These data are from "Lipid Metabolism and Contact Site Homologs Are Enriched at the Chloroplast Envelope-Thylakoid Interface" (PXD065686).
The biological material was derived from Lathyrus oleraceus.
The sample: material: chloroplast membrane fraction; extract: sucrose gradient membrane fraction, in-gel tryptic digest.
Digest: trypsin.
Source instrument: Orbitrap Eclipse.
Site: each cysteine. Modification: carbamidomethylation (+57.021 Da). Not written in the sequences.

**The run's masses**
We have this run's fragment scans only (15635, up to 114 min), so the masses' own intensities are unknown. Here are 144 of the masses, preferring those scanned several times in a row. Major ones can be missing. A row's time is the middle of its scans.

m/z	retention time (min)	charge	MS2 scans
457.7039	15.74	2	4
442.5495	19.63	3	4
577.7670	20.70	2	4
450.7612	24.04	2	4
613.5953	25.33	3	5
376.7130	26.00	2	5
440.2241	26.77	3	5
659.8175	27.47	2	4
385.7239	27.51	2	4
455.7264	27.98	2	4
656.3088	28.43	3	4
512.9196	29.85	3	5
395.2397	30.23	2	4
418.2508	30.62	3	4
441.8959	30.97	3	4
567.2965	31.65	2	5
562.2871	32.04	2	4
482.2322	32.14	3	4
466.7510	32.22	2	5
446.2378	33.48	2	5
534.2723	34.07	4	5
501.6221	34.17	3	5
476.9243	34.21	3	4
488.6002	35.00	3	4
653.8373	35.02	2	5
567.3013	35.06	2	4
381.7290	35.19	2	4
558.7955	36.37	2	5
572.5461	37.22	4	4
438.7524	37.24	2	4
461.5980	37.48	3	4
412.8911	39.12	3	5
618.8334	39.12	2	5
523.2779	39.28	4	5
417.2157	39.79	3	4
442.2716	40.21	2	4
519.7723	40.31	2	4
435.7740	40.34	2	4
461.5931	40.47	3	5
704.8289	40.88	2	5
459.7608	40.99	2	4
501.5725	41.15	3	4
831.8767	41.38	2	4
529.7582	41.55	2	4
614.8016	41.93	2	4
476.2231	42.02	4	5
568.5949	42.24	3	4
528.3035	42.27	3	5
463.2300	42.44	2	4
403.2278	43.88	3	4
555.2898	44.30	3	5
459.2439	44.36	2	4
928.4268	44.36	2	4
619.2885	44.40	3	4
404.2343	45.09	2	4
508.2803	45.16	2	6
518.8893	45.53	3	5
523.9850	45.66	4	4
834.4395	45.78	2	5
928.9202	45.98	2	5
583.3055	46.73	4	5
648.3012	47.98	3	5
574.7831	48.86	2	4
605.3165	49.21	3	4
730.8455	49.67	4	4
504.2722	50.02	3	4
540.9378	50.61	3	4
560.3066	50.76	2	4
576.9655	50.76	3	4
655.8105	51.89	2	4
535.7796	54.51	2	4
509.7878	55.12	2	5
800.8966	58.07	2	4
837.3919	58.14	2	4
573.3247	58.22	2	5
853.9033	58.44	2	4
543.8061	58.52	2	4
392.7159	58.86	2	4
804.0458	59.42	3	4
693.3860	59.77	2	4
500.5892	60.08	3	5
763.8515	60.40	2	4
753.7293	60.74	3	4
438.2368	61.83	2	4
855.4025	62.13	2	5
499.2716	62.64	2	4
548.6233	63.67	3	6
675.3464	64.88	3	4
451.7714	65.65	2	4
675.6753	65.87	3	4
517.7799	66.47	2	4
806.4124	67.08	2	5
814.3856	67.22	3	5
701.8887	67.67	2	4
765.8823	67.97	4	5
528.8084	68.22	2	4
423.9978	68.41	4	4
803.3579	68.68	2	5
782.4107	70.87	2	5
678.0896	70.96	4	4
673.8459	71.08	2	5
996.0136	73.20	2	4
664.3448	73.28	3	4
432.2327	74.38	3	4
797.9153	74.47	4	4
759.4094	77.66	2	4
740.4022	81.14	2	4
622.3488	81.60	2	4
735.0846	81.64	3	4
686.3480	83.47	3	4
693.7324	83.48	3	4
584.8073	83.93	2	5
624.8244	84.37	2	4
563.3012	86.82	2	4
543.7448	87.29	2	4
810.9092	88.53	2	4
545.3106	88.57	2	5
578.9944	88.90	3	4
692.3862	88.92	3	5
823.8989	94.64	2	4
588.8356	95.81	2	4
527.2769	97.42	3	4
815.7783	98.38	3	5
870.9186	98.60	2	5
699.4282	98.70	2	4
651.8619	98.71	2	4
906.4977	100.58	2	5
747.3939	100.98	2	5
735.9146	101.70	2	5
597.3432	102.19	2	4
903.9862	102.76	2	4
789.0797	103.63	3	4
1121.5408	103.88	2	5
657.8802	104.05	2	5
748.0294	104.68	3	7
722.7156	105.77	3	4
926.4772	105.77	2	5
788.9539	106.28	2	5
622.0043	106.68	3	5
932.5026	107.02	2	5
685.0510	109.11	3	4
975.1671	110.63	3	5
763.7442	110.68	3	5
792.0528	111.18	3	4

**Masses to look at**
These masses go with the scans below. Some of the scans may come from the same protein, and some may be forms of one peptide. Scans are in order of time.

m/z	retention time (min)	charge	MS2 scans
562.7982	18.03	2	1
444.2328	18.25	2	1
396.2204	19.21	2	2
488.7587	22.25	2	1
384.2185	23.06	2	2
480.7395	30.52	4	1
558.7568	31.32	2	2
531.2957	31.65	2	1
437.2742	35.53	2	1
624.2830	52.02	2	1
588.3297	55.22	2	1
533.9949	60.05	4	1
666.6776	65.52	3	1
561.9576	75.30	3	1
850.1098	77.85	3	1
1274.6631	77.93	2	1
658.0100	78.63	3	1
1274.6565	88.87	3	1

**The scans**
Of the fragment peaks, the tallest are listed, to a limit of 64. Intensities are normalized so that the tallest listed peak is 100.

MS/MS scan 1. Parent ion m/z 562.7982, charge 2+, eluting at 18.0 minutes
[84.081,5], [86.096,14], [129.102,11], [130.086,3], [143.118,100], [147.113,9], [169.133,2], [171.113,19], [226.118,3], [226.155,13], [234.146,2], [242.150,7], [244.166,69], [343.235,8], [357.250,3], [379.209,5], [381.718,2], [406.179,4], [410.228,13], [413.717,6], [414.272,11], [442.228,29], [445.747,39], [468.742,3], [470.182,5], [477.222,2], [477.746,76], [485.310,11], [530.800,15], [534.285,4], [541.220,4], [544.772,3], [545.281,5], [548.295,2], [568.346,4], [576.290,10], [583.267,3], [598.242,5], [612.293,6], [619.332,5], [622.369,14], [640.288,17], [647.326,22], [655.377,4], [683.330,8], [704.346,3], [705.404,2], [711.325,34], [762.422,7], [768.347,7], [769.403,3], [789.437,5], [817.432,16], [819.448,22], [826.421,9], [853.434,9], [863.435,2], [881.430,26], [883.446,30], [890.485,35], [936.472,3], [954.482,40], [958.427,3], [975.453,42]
Sequences that fit:
1. GIAGGM[+15.9949]HAGLPK [0.99]
Source protein: Large ribosomal subunit protein uL15c (RPL15, P31165)
Peak labels:
Imm-K-NH3 84.08
Imm-L/I 86.10
y1-H2O 129.10
y1-NH3 130.09
a2 143.12
y1 147.11
b2 171.11
y2-H2O 226.16
b3 242.15
y2 244.17
y3 357.25
internal HAGL 379.21
y8-CH4SO²⁺ 381.72
y9-CH4SO²⁺ 410.23
y8²⁺ 413.72
y4 414.27
y9²⁺ 442.23
y10-CH4SO²⁺ 445.75
y10²⁺ 477.75
y5 485.31
p-CH4SO²⁺ 530.80
y11²⁺ 534.29
b7-CH4SO 576.29
a7 612.29
y6 622.37
b7 640.29
b8-CH4SO 647.33
a8 683.33
b9-CH4SO 704.35
y7-CH4SO 705.40
b8 711.33
y8-CH4SO 762.42
b9 768.35
y7 769.40
b10-CH4SO 817.43
y9-CH4SO 819.45
y8 826.42
a10 853.43
b10 881.43
y9 883.45
y10-CH4SO 890.49
y10 954.48

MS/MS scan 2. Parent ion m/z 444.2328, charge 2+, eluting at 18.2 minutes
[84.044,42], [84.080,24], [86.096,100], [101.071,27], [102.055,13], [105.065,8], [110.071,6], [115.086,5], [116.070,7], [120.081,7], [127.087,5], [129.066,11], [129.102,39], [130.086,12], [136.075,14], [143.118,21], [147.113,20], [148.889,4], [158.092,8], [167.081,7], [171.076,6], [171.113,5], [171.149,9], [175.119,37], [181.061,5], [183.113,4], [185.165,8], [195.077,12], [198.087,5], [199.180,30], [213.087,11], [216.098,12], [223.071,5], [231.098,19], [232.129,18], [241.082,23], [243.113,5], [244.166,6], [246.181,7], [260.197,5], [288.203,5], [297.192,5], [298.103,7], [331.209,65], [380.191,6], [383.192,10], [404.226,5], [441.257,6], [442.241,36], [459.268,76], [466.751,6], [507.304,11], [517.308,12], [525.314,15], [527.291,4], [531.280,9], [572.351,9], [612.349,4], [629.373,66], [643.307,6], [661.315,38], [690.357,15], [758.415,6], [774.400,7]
Sequences that fit:
1. EEGLQGVR [0.99]
Source protein: ARC6 IMS domain-containing protein (KIW84_060142, A0A9D4W021)
Peak labels:
Imm-E-H2O 84.04
Imm-L/I 86.10
Imm-Q 101.07
a1 102.06
internal GL-CO 143.12
y1-NH3 158.09
internal GL 171.11
y1 175.12
a2 231.10
b2-H2O 241.08
b3-H2O 298.10
y3 331.21
y4-H2O 441.26
y4-NH3 442.24
y4 459.27
y5 572.35
y6-NH3 612.35
y6 629.37
y7 758.42

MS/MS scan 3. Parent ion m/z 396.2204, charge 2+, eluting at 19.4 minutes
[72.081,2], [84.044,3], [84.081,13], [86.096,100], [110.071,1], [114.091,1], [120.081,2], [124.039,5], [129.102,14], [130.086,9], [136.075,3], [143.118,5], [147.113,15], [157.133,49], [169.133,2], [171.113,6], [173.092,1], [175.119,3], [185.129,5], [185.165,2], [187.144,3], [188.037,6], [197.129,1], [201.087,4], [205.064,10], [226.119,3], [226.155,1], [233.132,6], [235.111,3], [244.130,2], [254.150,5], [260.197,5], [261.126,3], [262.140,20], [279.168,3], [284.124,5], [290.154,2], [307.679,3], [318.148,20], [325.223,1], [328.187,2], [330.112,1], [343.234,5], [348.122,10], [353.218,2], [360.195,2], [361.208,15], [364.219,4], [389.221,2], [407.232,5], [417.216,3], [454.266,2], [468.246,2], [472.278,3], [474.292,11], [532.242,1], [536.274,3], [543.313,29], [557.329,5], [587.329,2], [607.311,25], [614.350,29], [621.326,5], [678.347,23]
Sequences that fit:
1. LGM[+15.9949]IVDK [0.99]
Source protein: Mitochondrial fission 1 protein (KIW84_020528, A0A9D5B7G4)
Peak labels:
Imm-V 72.08
Imm-K-NH3 84.08
Imm-L/I 86.10
y1-H2O 129.10
y1-NH3 130.09
a2 143.12
y1 147.11
b2 171.11
internal GM[+15.9949] 205.06
internal M[+15.9949]I-CO 233.13
y2-H2O 244.13
b3-CH4SO 254.15
internal M[+15.9949]I 261.13
y2 262.14
a3 290.15
b3 318.15
internal IVD 328.19
internal M[+15.9949]IV 360.20
y3 361.21
p-CH4SO²⁺ 364.22
internal GM[+15.9949]IV 417.22
y4 474.29
y5-CH4SO 557.33
y6-CH4SO 614.35
y5 621.33
y6 678.35
Likely also present: AIAEM[+15.9949]LK, 2+, precursor 396.22. Ions: b2 185.13, y2 260.20, y3 407.23, b5 532.24, y4 536.27, y5 607.31

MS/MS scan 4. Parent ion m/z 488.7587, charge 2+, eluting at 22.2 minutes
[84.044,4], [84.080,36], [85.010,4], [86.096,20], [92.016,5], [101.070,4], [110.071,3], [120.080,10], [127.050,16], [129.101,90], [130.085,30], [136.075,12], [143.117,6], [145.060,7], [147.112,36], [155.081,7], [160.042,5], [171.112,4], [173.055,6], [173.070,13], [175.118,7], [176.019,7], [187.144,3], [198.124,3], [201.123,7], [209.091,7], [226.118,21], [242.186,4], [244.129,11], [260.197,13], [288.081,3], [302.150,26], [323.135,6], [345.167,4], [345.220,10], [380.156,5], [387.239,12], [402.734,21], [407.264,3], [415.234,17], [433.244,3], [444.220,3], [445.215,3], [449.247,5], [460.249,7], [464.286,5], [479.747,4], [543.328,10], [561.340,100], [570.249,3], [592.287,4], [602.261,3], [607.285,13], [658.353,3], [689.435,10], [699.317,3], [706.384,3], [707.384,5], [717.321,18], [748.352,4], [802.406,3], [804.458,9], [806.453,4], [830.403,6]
Sequences that fit:
1. GDDKPGFLK [0.99]
Source protein: Rhodanese-like domain-containing protein 4 (KIW84_045442, A0A9D5ARR1)
Peak labels:
Imm-K-NH3 84.08
Imm-L/I 86.10
Imm-F 120.08
y1-H2O 129.10
y1-NH3 130.09
a2 145.06
y1 147.11
internal PG 155.08
b2 173.06
y2-H2O 242.19
internal DK 244.13
y2 260.20
b3 288.08
internal PGF 302.15
y6²⁺ 345.22
y7²⁺ 402.73
y3 407.26
internal PGFL 415.23
y8²⁺ 460.25
y4 464.29
p-H2O²⁺ 479.75
y5 561.34
b6 570.25
y6 689.44
b7-H2O 699.32
b7 717.32
a8 802.41
y7 804.46
b8 830.40

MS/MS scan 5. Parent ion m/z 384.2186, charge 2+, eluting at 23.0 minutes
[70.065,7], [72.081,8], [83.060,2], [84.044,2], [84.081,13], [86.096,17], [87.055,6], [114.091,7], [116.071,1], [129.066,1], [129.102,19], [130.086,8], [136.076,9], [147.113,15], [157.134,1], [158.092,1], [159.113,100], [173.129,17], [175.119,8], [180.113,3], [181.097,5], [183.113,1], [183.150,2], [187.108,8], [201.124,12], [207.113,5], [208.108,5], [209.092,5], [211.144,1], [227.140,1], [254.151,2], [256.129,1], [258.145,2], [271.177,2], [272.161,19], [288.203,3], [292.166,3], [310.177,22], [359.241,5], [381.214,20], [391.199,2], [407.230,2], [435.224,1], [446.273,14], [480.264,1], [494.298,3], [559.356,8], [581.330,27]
Sequences that fit:
1. SVSIAYK [0.95]
Source protein: Rhodanese-like domain-containing protein 4 (KIW84_045442, A0A9D5ARR1)
Peak labels:
Imm-V 72.08
Imm-K-NH3 84.08
Imm-L/I 86.10
y1-H2O 129.10
y1-NH3 130.09
Imm-Y 136.08
y1 147.11
a2 159.11
internal SI-CO 173.13
internal SI-H2O 183.11
b2 187.11
internal SI 201.12
internal SIA-H2O 254.15
b3-H2O 256.13
internal SIA 272.16
y2-H2O 292.17
y2 310.18
y3 381.21
internal SIAY 435.22
y4 494.30
y5 581.33

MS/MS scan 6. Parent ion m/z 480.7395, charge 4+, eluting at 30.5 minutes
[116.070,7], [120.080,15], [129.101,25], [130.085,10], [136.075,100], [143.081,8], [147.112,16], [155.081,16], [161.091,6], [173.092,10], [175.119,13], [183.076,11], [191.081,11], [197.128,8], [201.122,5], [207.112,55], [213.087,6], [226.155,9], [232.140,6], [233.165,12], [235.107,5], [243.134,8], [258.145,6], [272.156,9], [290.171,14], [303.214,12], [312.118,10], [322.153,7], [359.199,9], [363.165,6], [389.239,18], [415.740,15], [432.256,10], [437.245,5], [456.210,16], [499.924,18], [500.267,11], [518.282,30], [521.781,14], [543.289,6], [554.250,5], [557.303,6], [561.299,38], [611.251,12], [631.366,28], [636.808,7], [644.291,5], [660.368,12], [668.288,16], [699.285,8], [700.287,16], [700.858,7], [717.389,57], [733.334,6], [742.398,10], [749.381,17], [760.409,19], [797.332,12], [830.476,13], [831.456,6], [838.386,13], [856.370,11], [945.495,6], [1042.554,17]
Sequences that fit:
1. AYSTPKDDPDLGVEEKR [0.99]
Source protein: Ascorbate transporter (KIW84_045294, A0A9D4XMV0)
Peak labels:
Imm-Y 136.08
y1 175.12
a2 207.11
internal DP 213.09
internal PK 226.16
b2 235.11
internal EK 258.15
y2 303.21
y6²⁺ 359.20
y7²⁺ 415.74
y3 432.26
internal PKDD 456.21
y13³⁺ 499.92
y9²⁺ 521.78
y4-H2O 543.29
y4 561.30
y11²⁺ 636.81
y5 660.37
internal PKDDPD 668.29
y12²⁺ 700.86
y6 717.39
y13²⁺ 749.38
y7 830.48
y8 945.50
y9 1042.55

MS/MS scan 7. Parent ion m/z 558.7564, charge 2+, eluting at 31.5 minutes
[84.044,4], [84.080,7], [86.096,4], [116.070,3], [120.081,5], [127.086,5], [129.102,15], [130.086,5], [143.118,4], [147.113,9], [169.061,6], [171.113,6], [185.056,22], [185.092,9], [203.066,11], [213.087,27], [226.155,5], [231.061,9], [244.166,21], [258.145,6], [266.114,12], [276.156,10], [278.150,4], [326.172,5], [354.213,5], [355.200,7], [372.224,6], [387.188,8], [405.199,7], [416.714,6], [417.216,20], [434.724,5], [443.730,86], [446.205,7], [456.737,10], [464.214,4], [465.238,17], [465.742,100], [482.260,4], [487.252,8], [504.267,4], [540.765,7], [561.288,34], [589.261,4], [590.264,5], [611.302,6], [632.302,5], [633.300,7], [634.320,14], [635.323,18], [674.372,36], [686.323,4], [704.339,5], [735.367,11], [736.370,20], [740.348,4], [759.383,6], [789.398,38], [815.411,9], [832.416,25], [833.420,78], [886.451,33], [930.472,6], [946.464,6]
Sequences that fit:
1. DDPDLGVEEK [0.99]
Source protein: Ascorbate transporter (KIW84_045294, A0A9D4XMV0)
Peak labels:
Imm-E-H2O 84.04
Imm-K-NH3 84.08
Imm-L/I 86.10
y1-H2O 129.10
y1-NH3 130.09
y1 147.11
a2 203.07
b2 231.06
y2-H2O 258.15
y2 276.16
internal PDL 326.17
y3-H2O 387.19
y3 405.20
y8-H2O²⁺ 434.72
y8²⁺ 443.73
internal PDLGV 482.26
y4 504.27
y5 561.29
internal PDLGVE 611.30
y6 674.37
y7 789.40
y8 886.45
Likely also present: EGPPTFDQPK, 2+, precursor 558.27. Ions: y2 244.17, y3 372.22, y4 487.25, y5 634.32, y6 735.37, y7 832.42

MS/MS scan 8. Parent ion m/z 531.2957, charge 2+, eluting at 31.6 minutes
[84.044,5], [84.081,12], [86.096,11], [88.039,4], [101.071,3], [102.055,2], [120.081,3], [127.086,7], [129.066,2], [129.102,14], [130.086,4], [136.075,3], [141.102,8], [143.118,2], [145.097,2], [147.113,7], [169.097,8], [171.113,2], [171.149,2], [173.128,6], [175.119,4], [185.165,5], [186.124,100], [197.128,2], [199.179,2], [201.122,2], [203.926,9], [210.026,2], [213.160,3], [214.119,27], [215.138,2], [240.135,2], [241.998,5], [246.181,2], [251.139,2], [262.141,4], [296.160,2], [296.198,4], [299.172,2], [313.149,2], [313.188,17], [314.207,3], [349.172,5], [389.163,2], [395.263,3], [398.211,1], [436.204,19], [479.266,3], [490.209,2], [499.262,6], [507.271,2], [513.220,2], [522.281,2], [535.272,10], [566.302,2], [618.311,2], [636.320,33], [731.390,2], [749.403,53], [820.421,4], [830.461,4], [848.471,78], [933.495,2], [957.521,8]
Sequences that fit:
1. NVVITVSSDK [0.99]
Source protein: ATP synthase subunit gamma, mitochondrial (KIW84_040333, A0A9D4X9X4)
Peak labels:
Imm-K-NH3 84.08
Imm-L/I 86.10
Imm-D 88.04
y1-H2O 129.10
y1-NH3 130.09
y1 147.11
internal TV-CO 173.13
internal VI-CO 185.17
a2 186.12
internal IT-H2O 197.13
internal TV 201.12
internal VI 213.16
b2 214.12
internal IT 215.14
y2 262.14
b3-NH3 296.16
internal VIT-H2O 296.20
b3 313.19
internal VIT 314.21
y3 349.17
y4 436.20
y5 535.27
y6-H2O 618.31
y6 636.32
y7-H2O 731.39
y7 749.40
y8-H2O 830.46
y8 848.47

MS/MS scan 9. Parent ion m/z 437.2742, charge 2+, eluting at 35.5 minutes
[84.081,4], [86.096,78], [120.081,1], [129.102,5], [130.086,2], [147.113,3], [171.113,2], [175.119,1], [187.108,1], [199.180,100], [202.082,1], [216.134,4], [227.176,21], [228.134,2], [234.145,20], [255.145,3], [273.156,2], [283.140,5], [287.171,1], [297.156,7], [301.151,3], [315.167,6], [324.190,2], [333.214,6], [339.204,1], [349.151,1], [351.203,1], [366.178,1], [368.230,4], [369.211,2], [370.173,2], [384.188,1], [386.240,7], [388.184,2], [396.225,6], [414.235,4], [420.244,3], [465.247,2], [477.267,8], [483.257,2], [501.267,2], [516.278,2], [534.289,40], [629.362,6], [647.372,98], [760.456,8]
Sequences that fit:
1. LILGGSVSK [0.99]
Source protein: Ascorbate transporter (KIW84_045294, A0A9D4XMV0)
Peak labels:
Imm-K-NH3 84.08
Imm-L/I 86.10
y1-H2O 129.10
y1-NH3 130.09
y1 147.11
internal LG 171.11
internal SV 187.11
a2 199.18
internal GGS 202.08
y2-H2O 216.13
b2 227.18
internal LGG 228.13
y2 234.15
internal GGSV 301.15
internal LGGS 315.17
y7²⁺ 324.19
y3 333.21
y4 420.24
y5 477.27
y6-H2O 516.28
y6 534.29
y7-H2O 629.36
y7 647.37
y8 760.46

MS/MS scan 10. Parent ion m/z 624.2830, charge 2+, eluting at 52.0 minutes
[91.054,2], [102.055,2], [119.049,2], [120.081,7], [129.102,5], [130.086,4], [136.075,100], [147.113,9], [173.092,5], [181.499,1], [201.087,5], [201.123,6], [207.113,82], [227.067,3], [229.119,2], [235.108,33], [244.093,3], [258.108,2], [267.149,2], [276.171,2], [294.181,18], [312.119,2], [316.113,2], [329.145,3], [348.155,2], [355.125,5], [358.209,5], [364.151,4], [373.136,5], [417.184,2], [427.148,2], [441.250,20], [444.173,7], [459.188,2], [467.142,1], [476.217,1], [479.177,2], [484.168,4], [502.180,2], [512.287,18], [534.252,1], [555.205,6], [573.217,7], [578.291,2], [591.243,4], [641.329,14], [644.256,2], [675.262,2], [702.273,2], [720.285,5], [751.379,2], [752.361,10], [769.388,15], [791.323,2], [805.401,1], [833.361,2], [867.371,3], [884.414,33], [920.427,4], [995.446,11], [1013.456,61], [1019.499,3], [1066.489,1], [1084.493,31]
Sequences that fit:
1. YAEDQEAFFK [0.99]
Source protein: L-ascorbate peroxidase (KIW84_052616, A0A9D4WQH1)
Peak labels:
Imm-E 102.06
Imm-F 120.08
y1-H2O 129.10
y1-NH3 130.09
Imm-Y 136.08
y1 147.11
internal AE-CO 173.09
internal AE 201.09
a2 207.11
b2 235.11
internal DQ 244.09
internal QE 258.11
y2-H2O 276.17
y2 294.18
internal AED 316.11
internal QEA 329.15
internal EAF 348.16
internal EDQ-H2O 355.13
b3 364.15
internal EDQ 373.14
y3 441.25
internal AEDQ 444.17
internal QEAF 476.22
b4 479.18
internal EDQE 502.18
y4 512.29
y5 641.33
y6-H2O 751.38
y6-NH3 752.36
y6 769.39
y7 884.41
y8-H2O 995.45
y8 1013.46
y9-H2O 1066.49
y9 1084.49

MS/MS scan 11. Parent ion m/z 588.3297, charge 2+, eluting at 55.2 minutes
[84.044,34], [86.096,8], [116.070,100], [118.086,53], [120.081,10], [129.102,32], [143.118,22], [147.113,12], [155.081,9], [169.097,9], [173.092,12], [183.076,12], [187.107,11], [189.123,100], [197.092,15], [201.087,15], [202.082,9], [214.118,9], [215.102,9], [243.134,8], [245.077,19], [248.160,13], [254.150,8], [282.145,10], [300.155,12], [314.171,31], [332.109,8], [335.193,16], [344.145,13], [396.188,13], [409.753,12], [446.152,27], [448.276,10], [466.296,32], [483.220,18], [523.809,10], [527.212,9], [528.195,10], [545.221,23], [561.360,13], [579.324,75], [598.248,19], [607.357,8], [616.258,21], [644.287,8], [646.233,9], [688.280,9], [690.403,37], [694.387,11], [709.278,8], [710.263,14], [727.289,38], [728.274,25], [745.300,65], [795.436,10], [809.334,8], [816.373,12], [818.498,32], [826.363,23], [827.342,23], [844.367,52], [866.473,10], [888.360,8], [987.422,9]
Sequences that fit:
1. EDIKELLSTK [0.99]
Source protein: L-ascorbate peroxidase (KIW84_052616, A0A9D4WQH1)
Peak labels:
Imm-E-H2O 84.04
Imm-L/I 86.10
y1-H2O 129.10
y1 147.11
b2 245.08
y2 248.16
y3 335.19
y7²⁺ 409.75
y4 448.28
y8²⁺ 466.30
y9²⁺ 523.81
y5 561.36
p-H2O²⁺ 579.32
y6 690.40
y7 818.50
Likely also present: LVHQSNFAATSTFIAR, 3+, precursor 588.31. Ions: y5 607.36, y6 694.39, y7 795.44, y8 866.47

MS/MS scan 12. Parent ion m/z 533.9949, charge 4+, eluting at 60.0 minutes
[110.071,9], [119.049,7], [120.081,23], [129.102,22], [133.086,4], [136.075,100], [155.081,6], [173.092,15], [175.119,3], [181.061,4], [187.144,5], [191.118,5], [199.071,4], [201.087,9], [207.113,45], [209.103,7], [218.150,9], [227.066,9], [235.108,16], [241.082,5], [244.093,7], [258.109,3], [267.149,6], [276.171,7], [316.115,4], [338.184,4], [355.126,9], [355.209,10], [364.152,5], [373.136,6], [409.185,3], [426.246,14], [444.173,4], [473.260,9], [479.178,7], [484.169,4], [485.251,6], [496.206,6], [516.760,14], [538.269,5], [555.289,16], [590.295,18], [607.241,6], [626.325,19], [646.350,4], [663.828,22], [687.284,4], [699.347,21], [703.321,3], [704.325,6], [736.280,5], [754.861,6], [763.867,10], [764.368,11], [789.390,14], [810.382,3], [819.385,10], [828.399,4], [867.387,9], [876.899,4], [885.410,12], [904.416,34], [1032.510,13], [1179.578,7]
Compared with scan 10, the neutral mass is about 885.40 Da heavier. Shared peaks include scan 10's b2, b3 and b4. Moved by the same mass: that scan's y1 to 1032.51 (y9 here), y2 to 1179.58 (y10 here).
Sequences that fit:
1. YAEDQEAFFKDYAEAHAK [0.99]
Source protein: L-ascorbate peroxidase (KIW84_052616, A0A9D4WQH1)
Peak labels:
Imm-H 110.07
Imm-F 120.08
y1-H2O 129.10
Imm-Y 136.08
internal AE-CO 173.09
internal AE 201.09
a2 207.11
internal AH 209.10
y2 218.15
b2 235.11
internal DQ 244.09
internal QE 258.11
internal FK 276.17
internal AED 316.12
y3-NH3 338.18
internal EDQ-H2O 355.13
y3 355.21
b3 364.15
internal EDQ 373.14
internal AEAH 409.19
y4 426.25
internal AEDQ 444.17
b4 479.18
y9²⁺ 516.76
internal FFKD 538.27
y5 555.29
y10²⁺ 590.30
b5 607.24
y6 626.33
y11²⁺ 663.83
y12²⁺ 699.35
b6 736.28
y13-H2O²⁺ 754.86
y13²⁺ 763.87
y13²⁺ iso1 764.37
y7 789.39
y14-NH3²⁺ 819.39
y15-NH3²⁺ 876.90
y15²⁺ 885.41
y8 904.42
y9 1032.51
y10 1179.58

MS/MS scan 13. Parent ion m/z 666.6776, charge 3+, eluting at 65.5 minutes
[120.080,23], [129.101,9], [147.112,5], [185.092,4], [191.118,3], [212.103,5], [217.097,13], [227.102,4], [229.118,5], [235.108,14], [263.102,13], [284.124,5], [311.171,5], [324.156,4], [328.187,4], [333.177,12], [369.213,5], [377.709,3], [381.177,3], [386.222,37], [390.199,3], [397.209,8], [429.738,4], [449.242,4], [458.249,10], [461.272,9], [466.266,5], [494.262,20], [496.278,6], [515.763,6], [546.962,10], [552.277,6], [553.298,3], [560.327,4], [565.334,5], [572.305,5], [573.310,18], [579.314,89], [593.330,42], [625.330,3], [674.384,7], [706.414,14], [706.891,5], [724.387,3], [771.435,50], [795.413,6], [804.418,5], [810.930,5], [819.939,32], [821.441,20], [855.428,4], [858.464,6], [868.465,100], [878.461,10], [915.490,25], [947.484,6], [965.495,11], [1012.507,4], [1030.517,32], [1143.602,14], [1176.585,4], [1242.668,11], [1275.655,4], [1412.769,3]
Sequences that fit:
1. FDPPEGIVIDGSPNVKGEK [0.99]
Source protein: L-ascorbate peroxidase (KIW84_052616, A0A9D4WQH1)
Peak labels:
Imm-F 120.08
y1-H2O 129.10
y1 147.11
internal SP 185.09
internal PN 212.10
internal PE 227.10
internal ID 229.12
a2 235.11
b2 263.10
internal PEG 284.12
internal PNV 311.17
internal PPE 324.16
internal VID 328.19
y3 333.18
y7-NH3²⁺ 377.71
internal PPEG 381.18
y7²⁺ 386.22
internal PEGI 397.21
y8²⁺ 429.74
y9-H2O²⁺ 449.24
y9²⁺ 458.25
y4 461.27
internal PPEGI 494.26
internal PEGIV 496.28
y10²⁺ 515.76
y16³⁺ 546.96
y11²⁺ 572.31
y17³⁺ 579.31
internal PPEGIV 593.33
internal PNVKGE 625.33
y6 674.38
y14²⁺ 706.89
y7 771.44
y16-H2O²⁺ 810.93
y16²⁺ 819.94
b8 855.43
y8 858.46
y17²⁺ 868.47
y9 915.49
y10-H2O 1012.51
y10 1030.52
y11 1143.60
y12 1242.67
y14 1412.77

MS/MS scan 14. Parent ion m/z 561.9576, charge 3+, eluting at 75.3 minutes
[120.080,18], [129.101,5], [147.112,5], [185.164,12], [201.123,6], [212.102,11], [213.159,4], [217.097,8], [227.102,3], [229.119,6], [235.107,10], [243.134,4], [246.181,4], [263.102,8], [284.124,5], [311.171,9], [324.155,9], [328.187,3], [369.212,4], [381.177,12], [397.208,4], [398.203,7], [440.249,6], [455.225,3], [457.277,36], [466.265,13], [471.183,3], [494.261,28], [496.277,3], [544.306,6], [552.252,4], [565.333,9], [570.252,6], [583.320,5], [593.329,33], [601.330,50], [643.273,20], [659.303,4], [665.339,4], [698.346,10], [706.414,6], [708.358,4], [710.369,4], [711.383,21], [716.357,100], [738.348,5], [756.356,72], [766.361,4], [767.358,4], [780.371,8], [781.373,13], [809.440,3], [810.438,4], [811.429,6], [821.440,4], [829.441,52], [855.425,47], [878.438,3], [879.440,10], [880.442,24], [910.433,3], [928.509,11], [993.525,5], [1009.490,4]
Compared with scan 13, the neutral mass is about 314.16 Da lighter. Recurring here: that scan's b2, b8 and y1. Shifted by that mass: scan 13's y7 to 457.28 (y4 here), y8 to 544.31 (y5 here), y9 to 601.33 (y6 here), y10 to 716.36 (y7 here), y11 to 829.44 (y8 here).
Sequences that fit:
1. FDPPEGIVIDGSPNVK [0.99]
Source protein: L-ascorbate peroxidase (KIW84_052616, A0A9D4WQH1)
Peak labels:
Imm-F 120.08
y1-H2O 129.10
y1 147.11
internal IV-CO 185.16
internal ID-CO 201.12
internal PN 212.10
internal IV 213.16
internal PE 227.10
internal ID 229.12
a2 235.11
y2 246.18
b2 263.10
internal PEG 284.12
internal PNV 311.17
internal PPE 324.16
internal VID 328.19
internal PPEG 381.18
internal PEGI 397.21
internal SPNV 398.20
y4-NH3 440.25
y4 457.28
internal PPEGI 494.26
internal PEGIV 496.28
y5 544.31
y6-H2O 583.32
internal PPEGIV 593.33
y6 601.33
b6 643.27
y7-H2O 698.35
y14²⁺ 711.38
y7 716.36
b7-H2O 738.35
b7 756.36
y8-H2O 811.43
y8 829.44
b8 855.43
y9 928.51

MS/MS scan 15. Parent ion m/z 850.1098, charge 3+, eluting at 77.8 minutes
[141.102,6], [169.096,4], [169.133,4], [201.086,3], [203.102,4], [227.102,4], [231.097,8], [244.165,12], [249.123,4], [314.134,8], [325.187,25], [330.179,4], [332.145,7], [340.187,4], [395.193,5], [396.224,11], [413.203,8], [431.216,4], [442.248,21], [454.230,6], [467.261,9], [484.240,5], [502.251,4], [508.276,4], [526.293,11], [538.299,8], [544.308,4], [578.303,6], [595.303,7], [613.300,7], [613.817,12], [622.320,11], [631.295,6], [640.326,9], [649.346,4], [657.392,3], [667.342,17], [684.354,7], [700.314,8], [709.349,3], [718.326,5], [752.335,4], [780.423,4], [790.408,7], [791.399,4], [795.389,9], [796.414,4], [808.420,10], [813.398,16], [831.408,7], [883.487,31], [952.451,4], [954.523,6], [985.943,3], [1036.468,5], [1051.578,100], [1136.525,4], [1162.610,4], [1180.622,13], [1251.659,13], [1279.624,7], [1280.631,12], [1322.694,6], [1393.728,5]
Sequences that fit:
1. TETVAESIPVQAAAEPAPEINSVPK [0.99]
Source protein: Rhodanese-like domain-containing protein 4 (KIW84_045442, A0A9D5ARR1)
Peak labels:
internal PA-CO 141.10
internal PA 169.10
internal AE 201.09
a2 203.10
internal EP 227.10
b2 231.10
y2 244.17
b3-H2O 314.13
internal PVQ 325.19
b3 332.15
internal PEI 340.19
internal EPAP 395.19
internal PVQA 396.22
b4-H2O 413.20
b4 431.22
y8²⁺ 442.25
internal PEIN 454.23
internal PVQAA 467.26
b5-H2O 484.24
b5 502.25
internal PAPEI 508.28
y10²⁺ 526.29
internal PVQAAA 538.30
y5 544.31
internal PAPEIN 622.32
b6 631.30
internal PEINSV 640.33
y6 657.39
b7-H2O 700.31
b7 718.33
b8-H2O 813.40
b8 831.41
y8 883.49
y9 954.52
y10 1051.58
y11-H2O 1162.61
y11 1180.62
y12 1251.66
b13-NH3 1280.63
y13 1322.69
y14 1393.73

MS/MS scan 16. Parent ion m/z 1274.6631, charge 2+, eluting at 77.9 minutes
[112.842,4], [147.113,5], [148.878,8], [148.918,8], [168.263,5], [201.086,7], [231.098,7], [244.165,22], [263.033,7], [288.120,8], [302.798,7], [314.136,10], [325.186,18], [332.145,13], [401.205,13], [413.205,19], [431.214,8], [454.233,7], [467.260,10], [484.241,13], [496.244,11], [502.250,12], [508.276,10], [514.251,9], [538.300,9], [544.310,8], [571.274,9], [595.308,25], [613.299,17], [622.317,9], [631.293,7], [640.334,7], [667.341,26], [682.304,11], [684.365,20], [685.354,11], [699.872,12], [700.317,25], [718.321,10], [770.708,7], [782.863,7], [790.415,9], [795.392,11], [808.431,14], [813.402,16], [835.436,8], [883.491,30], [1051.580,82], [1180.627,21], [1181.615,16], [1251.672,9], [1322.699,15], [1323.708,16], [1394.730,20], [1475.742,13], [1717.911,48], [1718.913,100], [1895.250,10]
Same neutral mass as scan 15, at another charge and at about the same time. Recurring here: scan 15's b7, y2, y5, y8, y10, y11, y12 and y13.
Sequences that fit:
1. TETVAESIPVQAAAEPAPEINSVPK [0.99]
Source protein: Rhodanese-like domain-containing protein 4 (KIW84_045442, A0A9D5ARR1)
Peak labels:
y1 147.11
internal AE 201.09
b2 231.10
y2 244.17
internal AES 288.12
b3-H2O 314.14
internal PVQ 325.19
b3 332.15
internal ETVA 401.21
b4-H2O 413.21
b4 431.21
internal PEIN 454.23
internal PVQAA 467.26
b5-H2O 484.24
b5 502.25
internal PAPEI 508.28
internal PVQAAA 538.30
y5 544.31
internal PAPEIN 622.32
b6 631.29
internal PEINSV 640.33
b7-H2O 700.32
b7 718.32
b8-H2O 813.40
y8 883.49
y10 1051.58
y11 1180.63
y12 1251.67
y13 1322.70
y13 iso1 1323.71
y17 1717.91

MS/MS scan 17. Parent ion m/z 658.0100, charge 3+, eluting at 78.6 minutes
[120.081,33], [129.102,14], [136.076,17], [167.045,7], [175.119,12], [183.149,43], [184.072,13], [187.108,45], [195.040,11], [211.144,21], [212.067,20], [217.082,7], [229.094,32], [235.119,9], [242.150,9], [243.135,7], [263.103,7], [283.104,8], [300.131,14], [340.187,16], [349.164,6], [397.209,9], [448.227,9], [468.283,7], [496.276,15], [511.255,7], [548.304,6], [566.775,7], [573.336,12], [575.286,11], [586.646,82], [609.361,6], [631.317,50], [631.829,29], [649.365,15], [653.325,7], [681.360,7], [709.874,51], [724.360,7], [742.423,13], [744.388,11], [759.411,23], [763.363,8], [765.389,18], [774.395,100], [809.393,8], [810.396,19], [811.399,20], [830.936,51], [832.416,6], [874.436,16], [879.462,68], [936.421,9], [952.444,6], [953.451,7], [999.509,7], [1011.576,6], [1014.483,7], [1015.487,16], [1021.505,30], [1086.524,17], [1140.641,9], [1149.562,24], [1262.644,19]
Sequences that fit:
1. DVPLEGVIQFDKPNSSAR [0.99]
Source protein: Transmembrane protein (KIW84_060497, A0A9D4W0B2)
Peak labels:
Imm-F 120.08
y1 175.12
internal PL-CO 183.15
a2 187.11
internal PL 211.14
internal IQ 242.15
internal LE 243.14
internal FD 263.10
internal PLE 340.19
internal PLEG 397.21
internal PLEGV 496.28
y9²⁺ 511.26
y10-NH3²⁺ 566.78
y10²⁺ 575.29
y16³⁺ 586.65
internal PLEGVI 609.36
y6 631.32
y11²⁺ 631.83
y12²⁺ 681.36
y13²⁺ 709.87
y7 759.41
y14-H2O²⁺ 765.39
y14²⁺ 774.40
y15²⁺ 830.94
y8 874.44
y16²⁺ 879.46
y9 1021.51
y10 1149.56
y11 1262.64

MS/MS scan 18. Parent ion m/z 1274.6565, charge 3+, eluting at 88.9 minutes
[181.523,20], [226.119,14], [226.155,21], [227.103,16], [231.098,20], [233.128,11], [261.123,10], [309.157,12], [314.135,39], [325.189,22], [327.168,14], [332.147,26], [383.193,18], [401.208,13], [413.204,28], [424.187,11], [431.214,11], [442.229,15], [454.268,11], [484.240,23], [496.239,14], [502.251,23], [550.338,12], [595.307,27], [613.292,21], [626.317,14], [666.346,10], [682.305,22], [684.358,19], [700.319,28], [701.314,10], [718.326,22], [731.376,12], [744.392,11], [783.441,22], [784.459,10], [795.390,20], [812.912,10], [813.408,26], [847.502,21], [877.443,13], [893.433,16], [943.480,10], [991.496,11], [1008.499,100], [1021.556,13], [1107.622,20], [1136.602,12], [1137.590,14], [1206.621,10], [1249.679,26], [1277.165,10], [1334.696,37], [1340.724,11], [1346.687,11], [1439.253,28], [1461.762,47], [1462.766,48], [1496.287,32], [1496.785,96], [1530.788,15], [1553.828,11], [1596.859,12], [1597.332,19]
Sequences that fit:
1. TETVAESIPVQPKPLSPYPYYPDLKPPTSPSPTQP [0.90]
Source protein: Rhodanese-like domain-containing protein 4 (KIW84_045442, A0A9D5ARR1)
Peak labels:
y2-H2O 226.12
internal PK 226.16
y2-NH3 227.10
b2 231.10
internal PY-CO 233.13
internal PY 261.12
b3-H2O 314.14
internal PVQ 325.19
y3-H2O 327.17
b3 332.15
internal PPTS 383.19
b4-H2O 413.20
internal YPY 424.19
b4 431.21
y4 442.23
internal PDLK 454.27
b5-H2O 484.24
b5 502.25
internal PVQPK 550.34
y6 626.32
b7-H2O 700.32
b7 718.33
y14²⁺ 731.38
y15²⁺ 812.91
b8-H2O 813.41
y9-H2O 893.43
y10 1008.50
y11 1136.60
b11-H2O 1137.59
y12 1249.68
b24-H2O²⁺ 1334.70
y13-H2O 1346.69
y26-NH3²⁺ 1439.25
y14 1461.76
y14 iso1 1462.77
y27²⁺ 1496.29
y27²⁺ iso1 1496.79

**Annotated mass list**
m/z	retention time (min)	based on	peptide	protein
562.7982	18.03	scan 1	GIAGGM[+15.9949]HAGLPK	RPL15
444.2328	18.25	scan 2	EEGLQGVR	ARC6 IMS domain-containing protein (A0A9D4W021)
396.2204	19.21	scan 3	LGM[+15.9949]IVDK	Mitochondrial fission 1 protein (A0A9D5B7G4)
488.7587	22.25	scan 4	GDDKPGFLK	Rhodanese-like domain-containing protein 4 (A0A9D5ARR1)
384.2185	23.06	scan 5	SVSIAYK	Rhodanese-like domain-containing protein 4 (A0A9D5ARR1)
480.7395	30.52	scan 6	AYSTPKDDPDLGVEEKR	Ascorbate transporter (A0A9D4XMV0)
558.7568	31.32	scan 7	DDPDLGVEEK	Ascorbate transporter (A0A9D4XMV0)
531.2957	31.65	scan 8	NVVITVSSDK	ATP synthase subunit gamma, mitochondrial (A0A9D4X9X4)
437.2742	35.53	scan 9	LILGGSVSK	Ascorbate transporter (A0A9D4XMV0)
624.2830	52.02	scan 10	YAEDQEAFFK	L-ascorbate peroxidase (A0A9D4WQH1)
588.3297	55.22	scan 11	EDIKELLSTK	L-ascorbate peroxidase (A0A9D4WQH1)
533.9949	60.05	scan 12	YAEDQEAFFKDYAEAHAK	L-ascorbate peroxidase (A0A9D4WQH1)
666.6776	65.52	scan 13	FDPPEGIVIDGSPNVKGEK	L-ascorbate peroxidase (A0A9D4WQH1)
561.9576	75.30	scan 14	FDPPEGIVIDGSPNVK	L-ascorbate peroxidase (A0A9D4WQH1)
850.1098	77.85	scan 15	TETVAESIPVQAAAEPAPEINSVPK	Rhodanese-like domain-containing protein 4 (A0A9D5ARR1)
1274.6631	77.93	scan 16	TETVAESIPVQAAAEPAPEINSVPK	Rhodanese-like domain-containing protein 4 (A0A9D5ARR1)
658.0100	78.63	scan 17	DVPLEGVIQFDKPNSSAR	Transmembrane protein (A0A9D4W0B2)
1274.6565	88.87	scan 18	TETVAESIPVQPKPLSPYPYYPDLKPPTSPSPTQP	Rhodanese-like domain-containing protein 4 (A0A9D5ARR1)

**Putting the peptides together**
- Scans 4, 5, 15, 16 and 18: 4 peptides of Rhodanese-like domain-containing protein 4 (KIW84_045442, A0A9D5ARR1). These scans cover residues 181-196 and 433-492 of its 492 residues.
- Scans 6, 7 and 9: 3 peptides of Ascorbate transporter (KIW84_045294, A0A9D4XMV0). These scans cover residues 357-382 of its 588 residues.
- Scans 10, 11, 12, 13 and 14: 5 peptides of L-ascorbate peroxidase (KIW84_052616, A0A9D4WQH1). These scans cover residues 112-121, 339-356 and 364-382 of its 442 residues.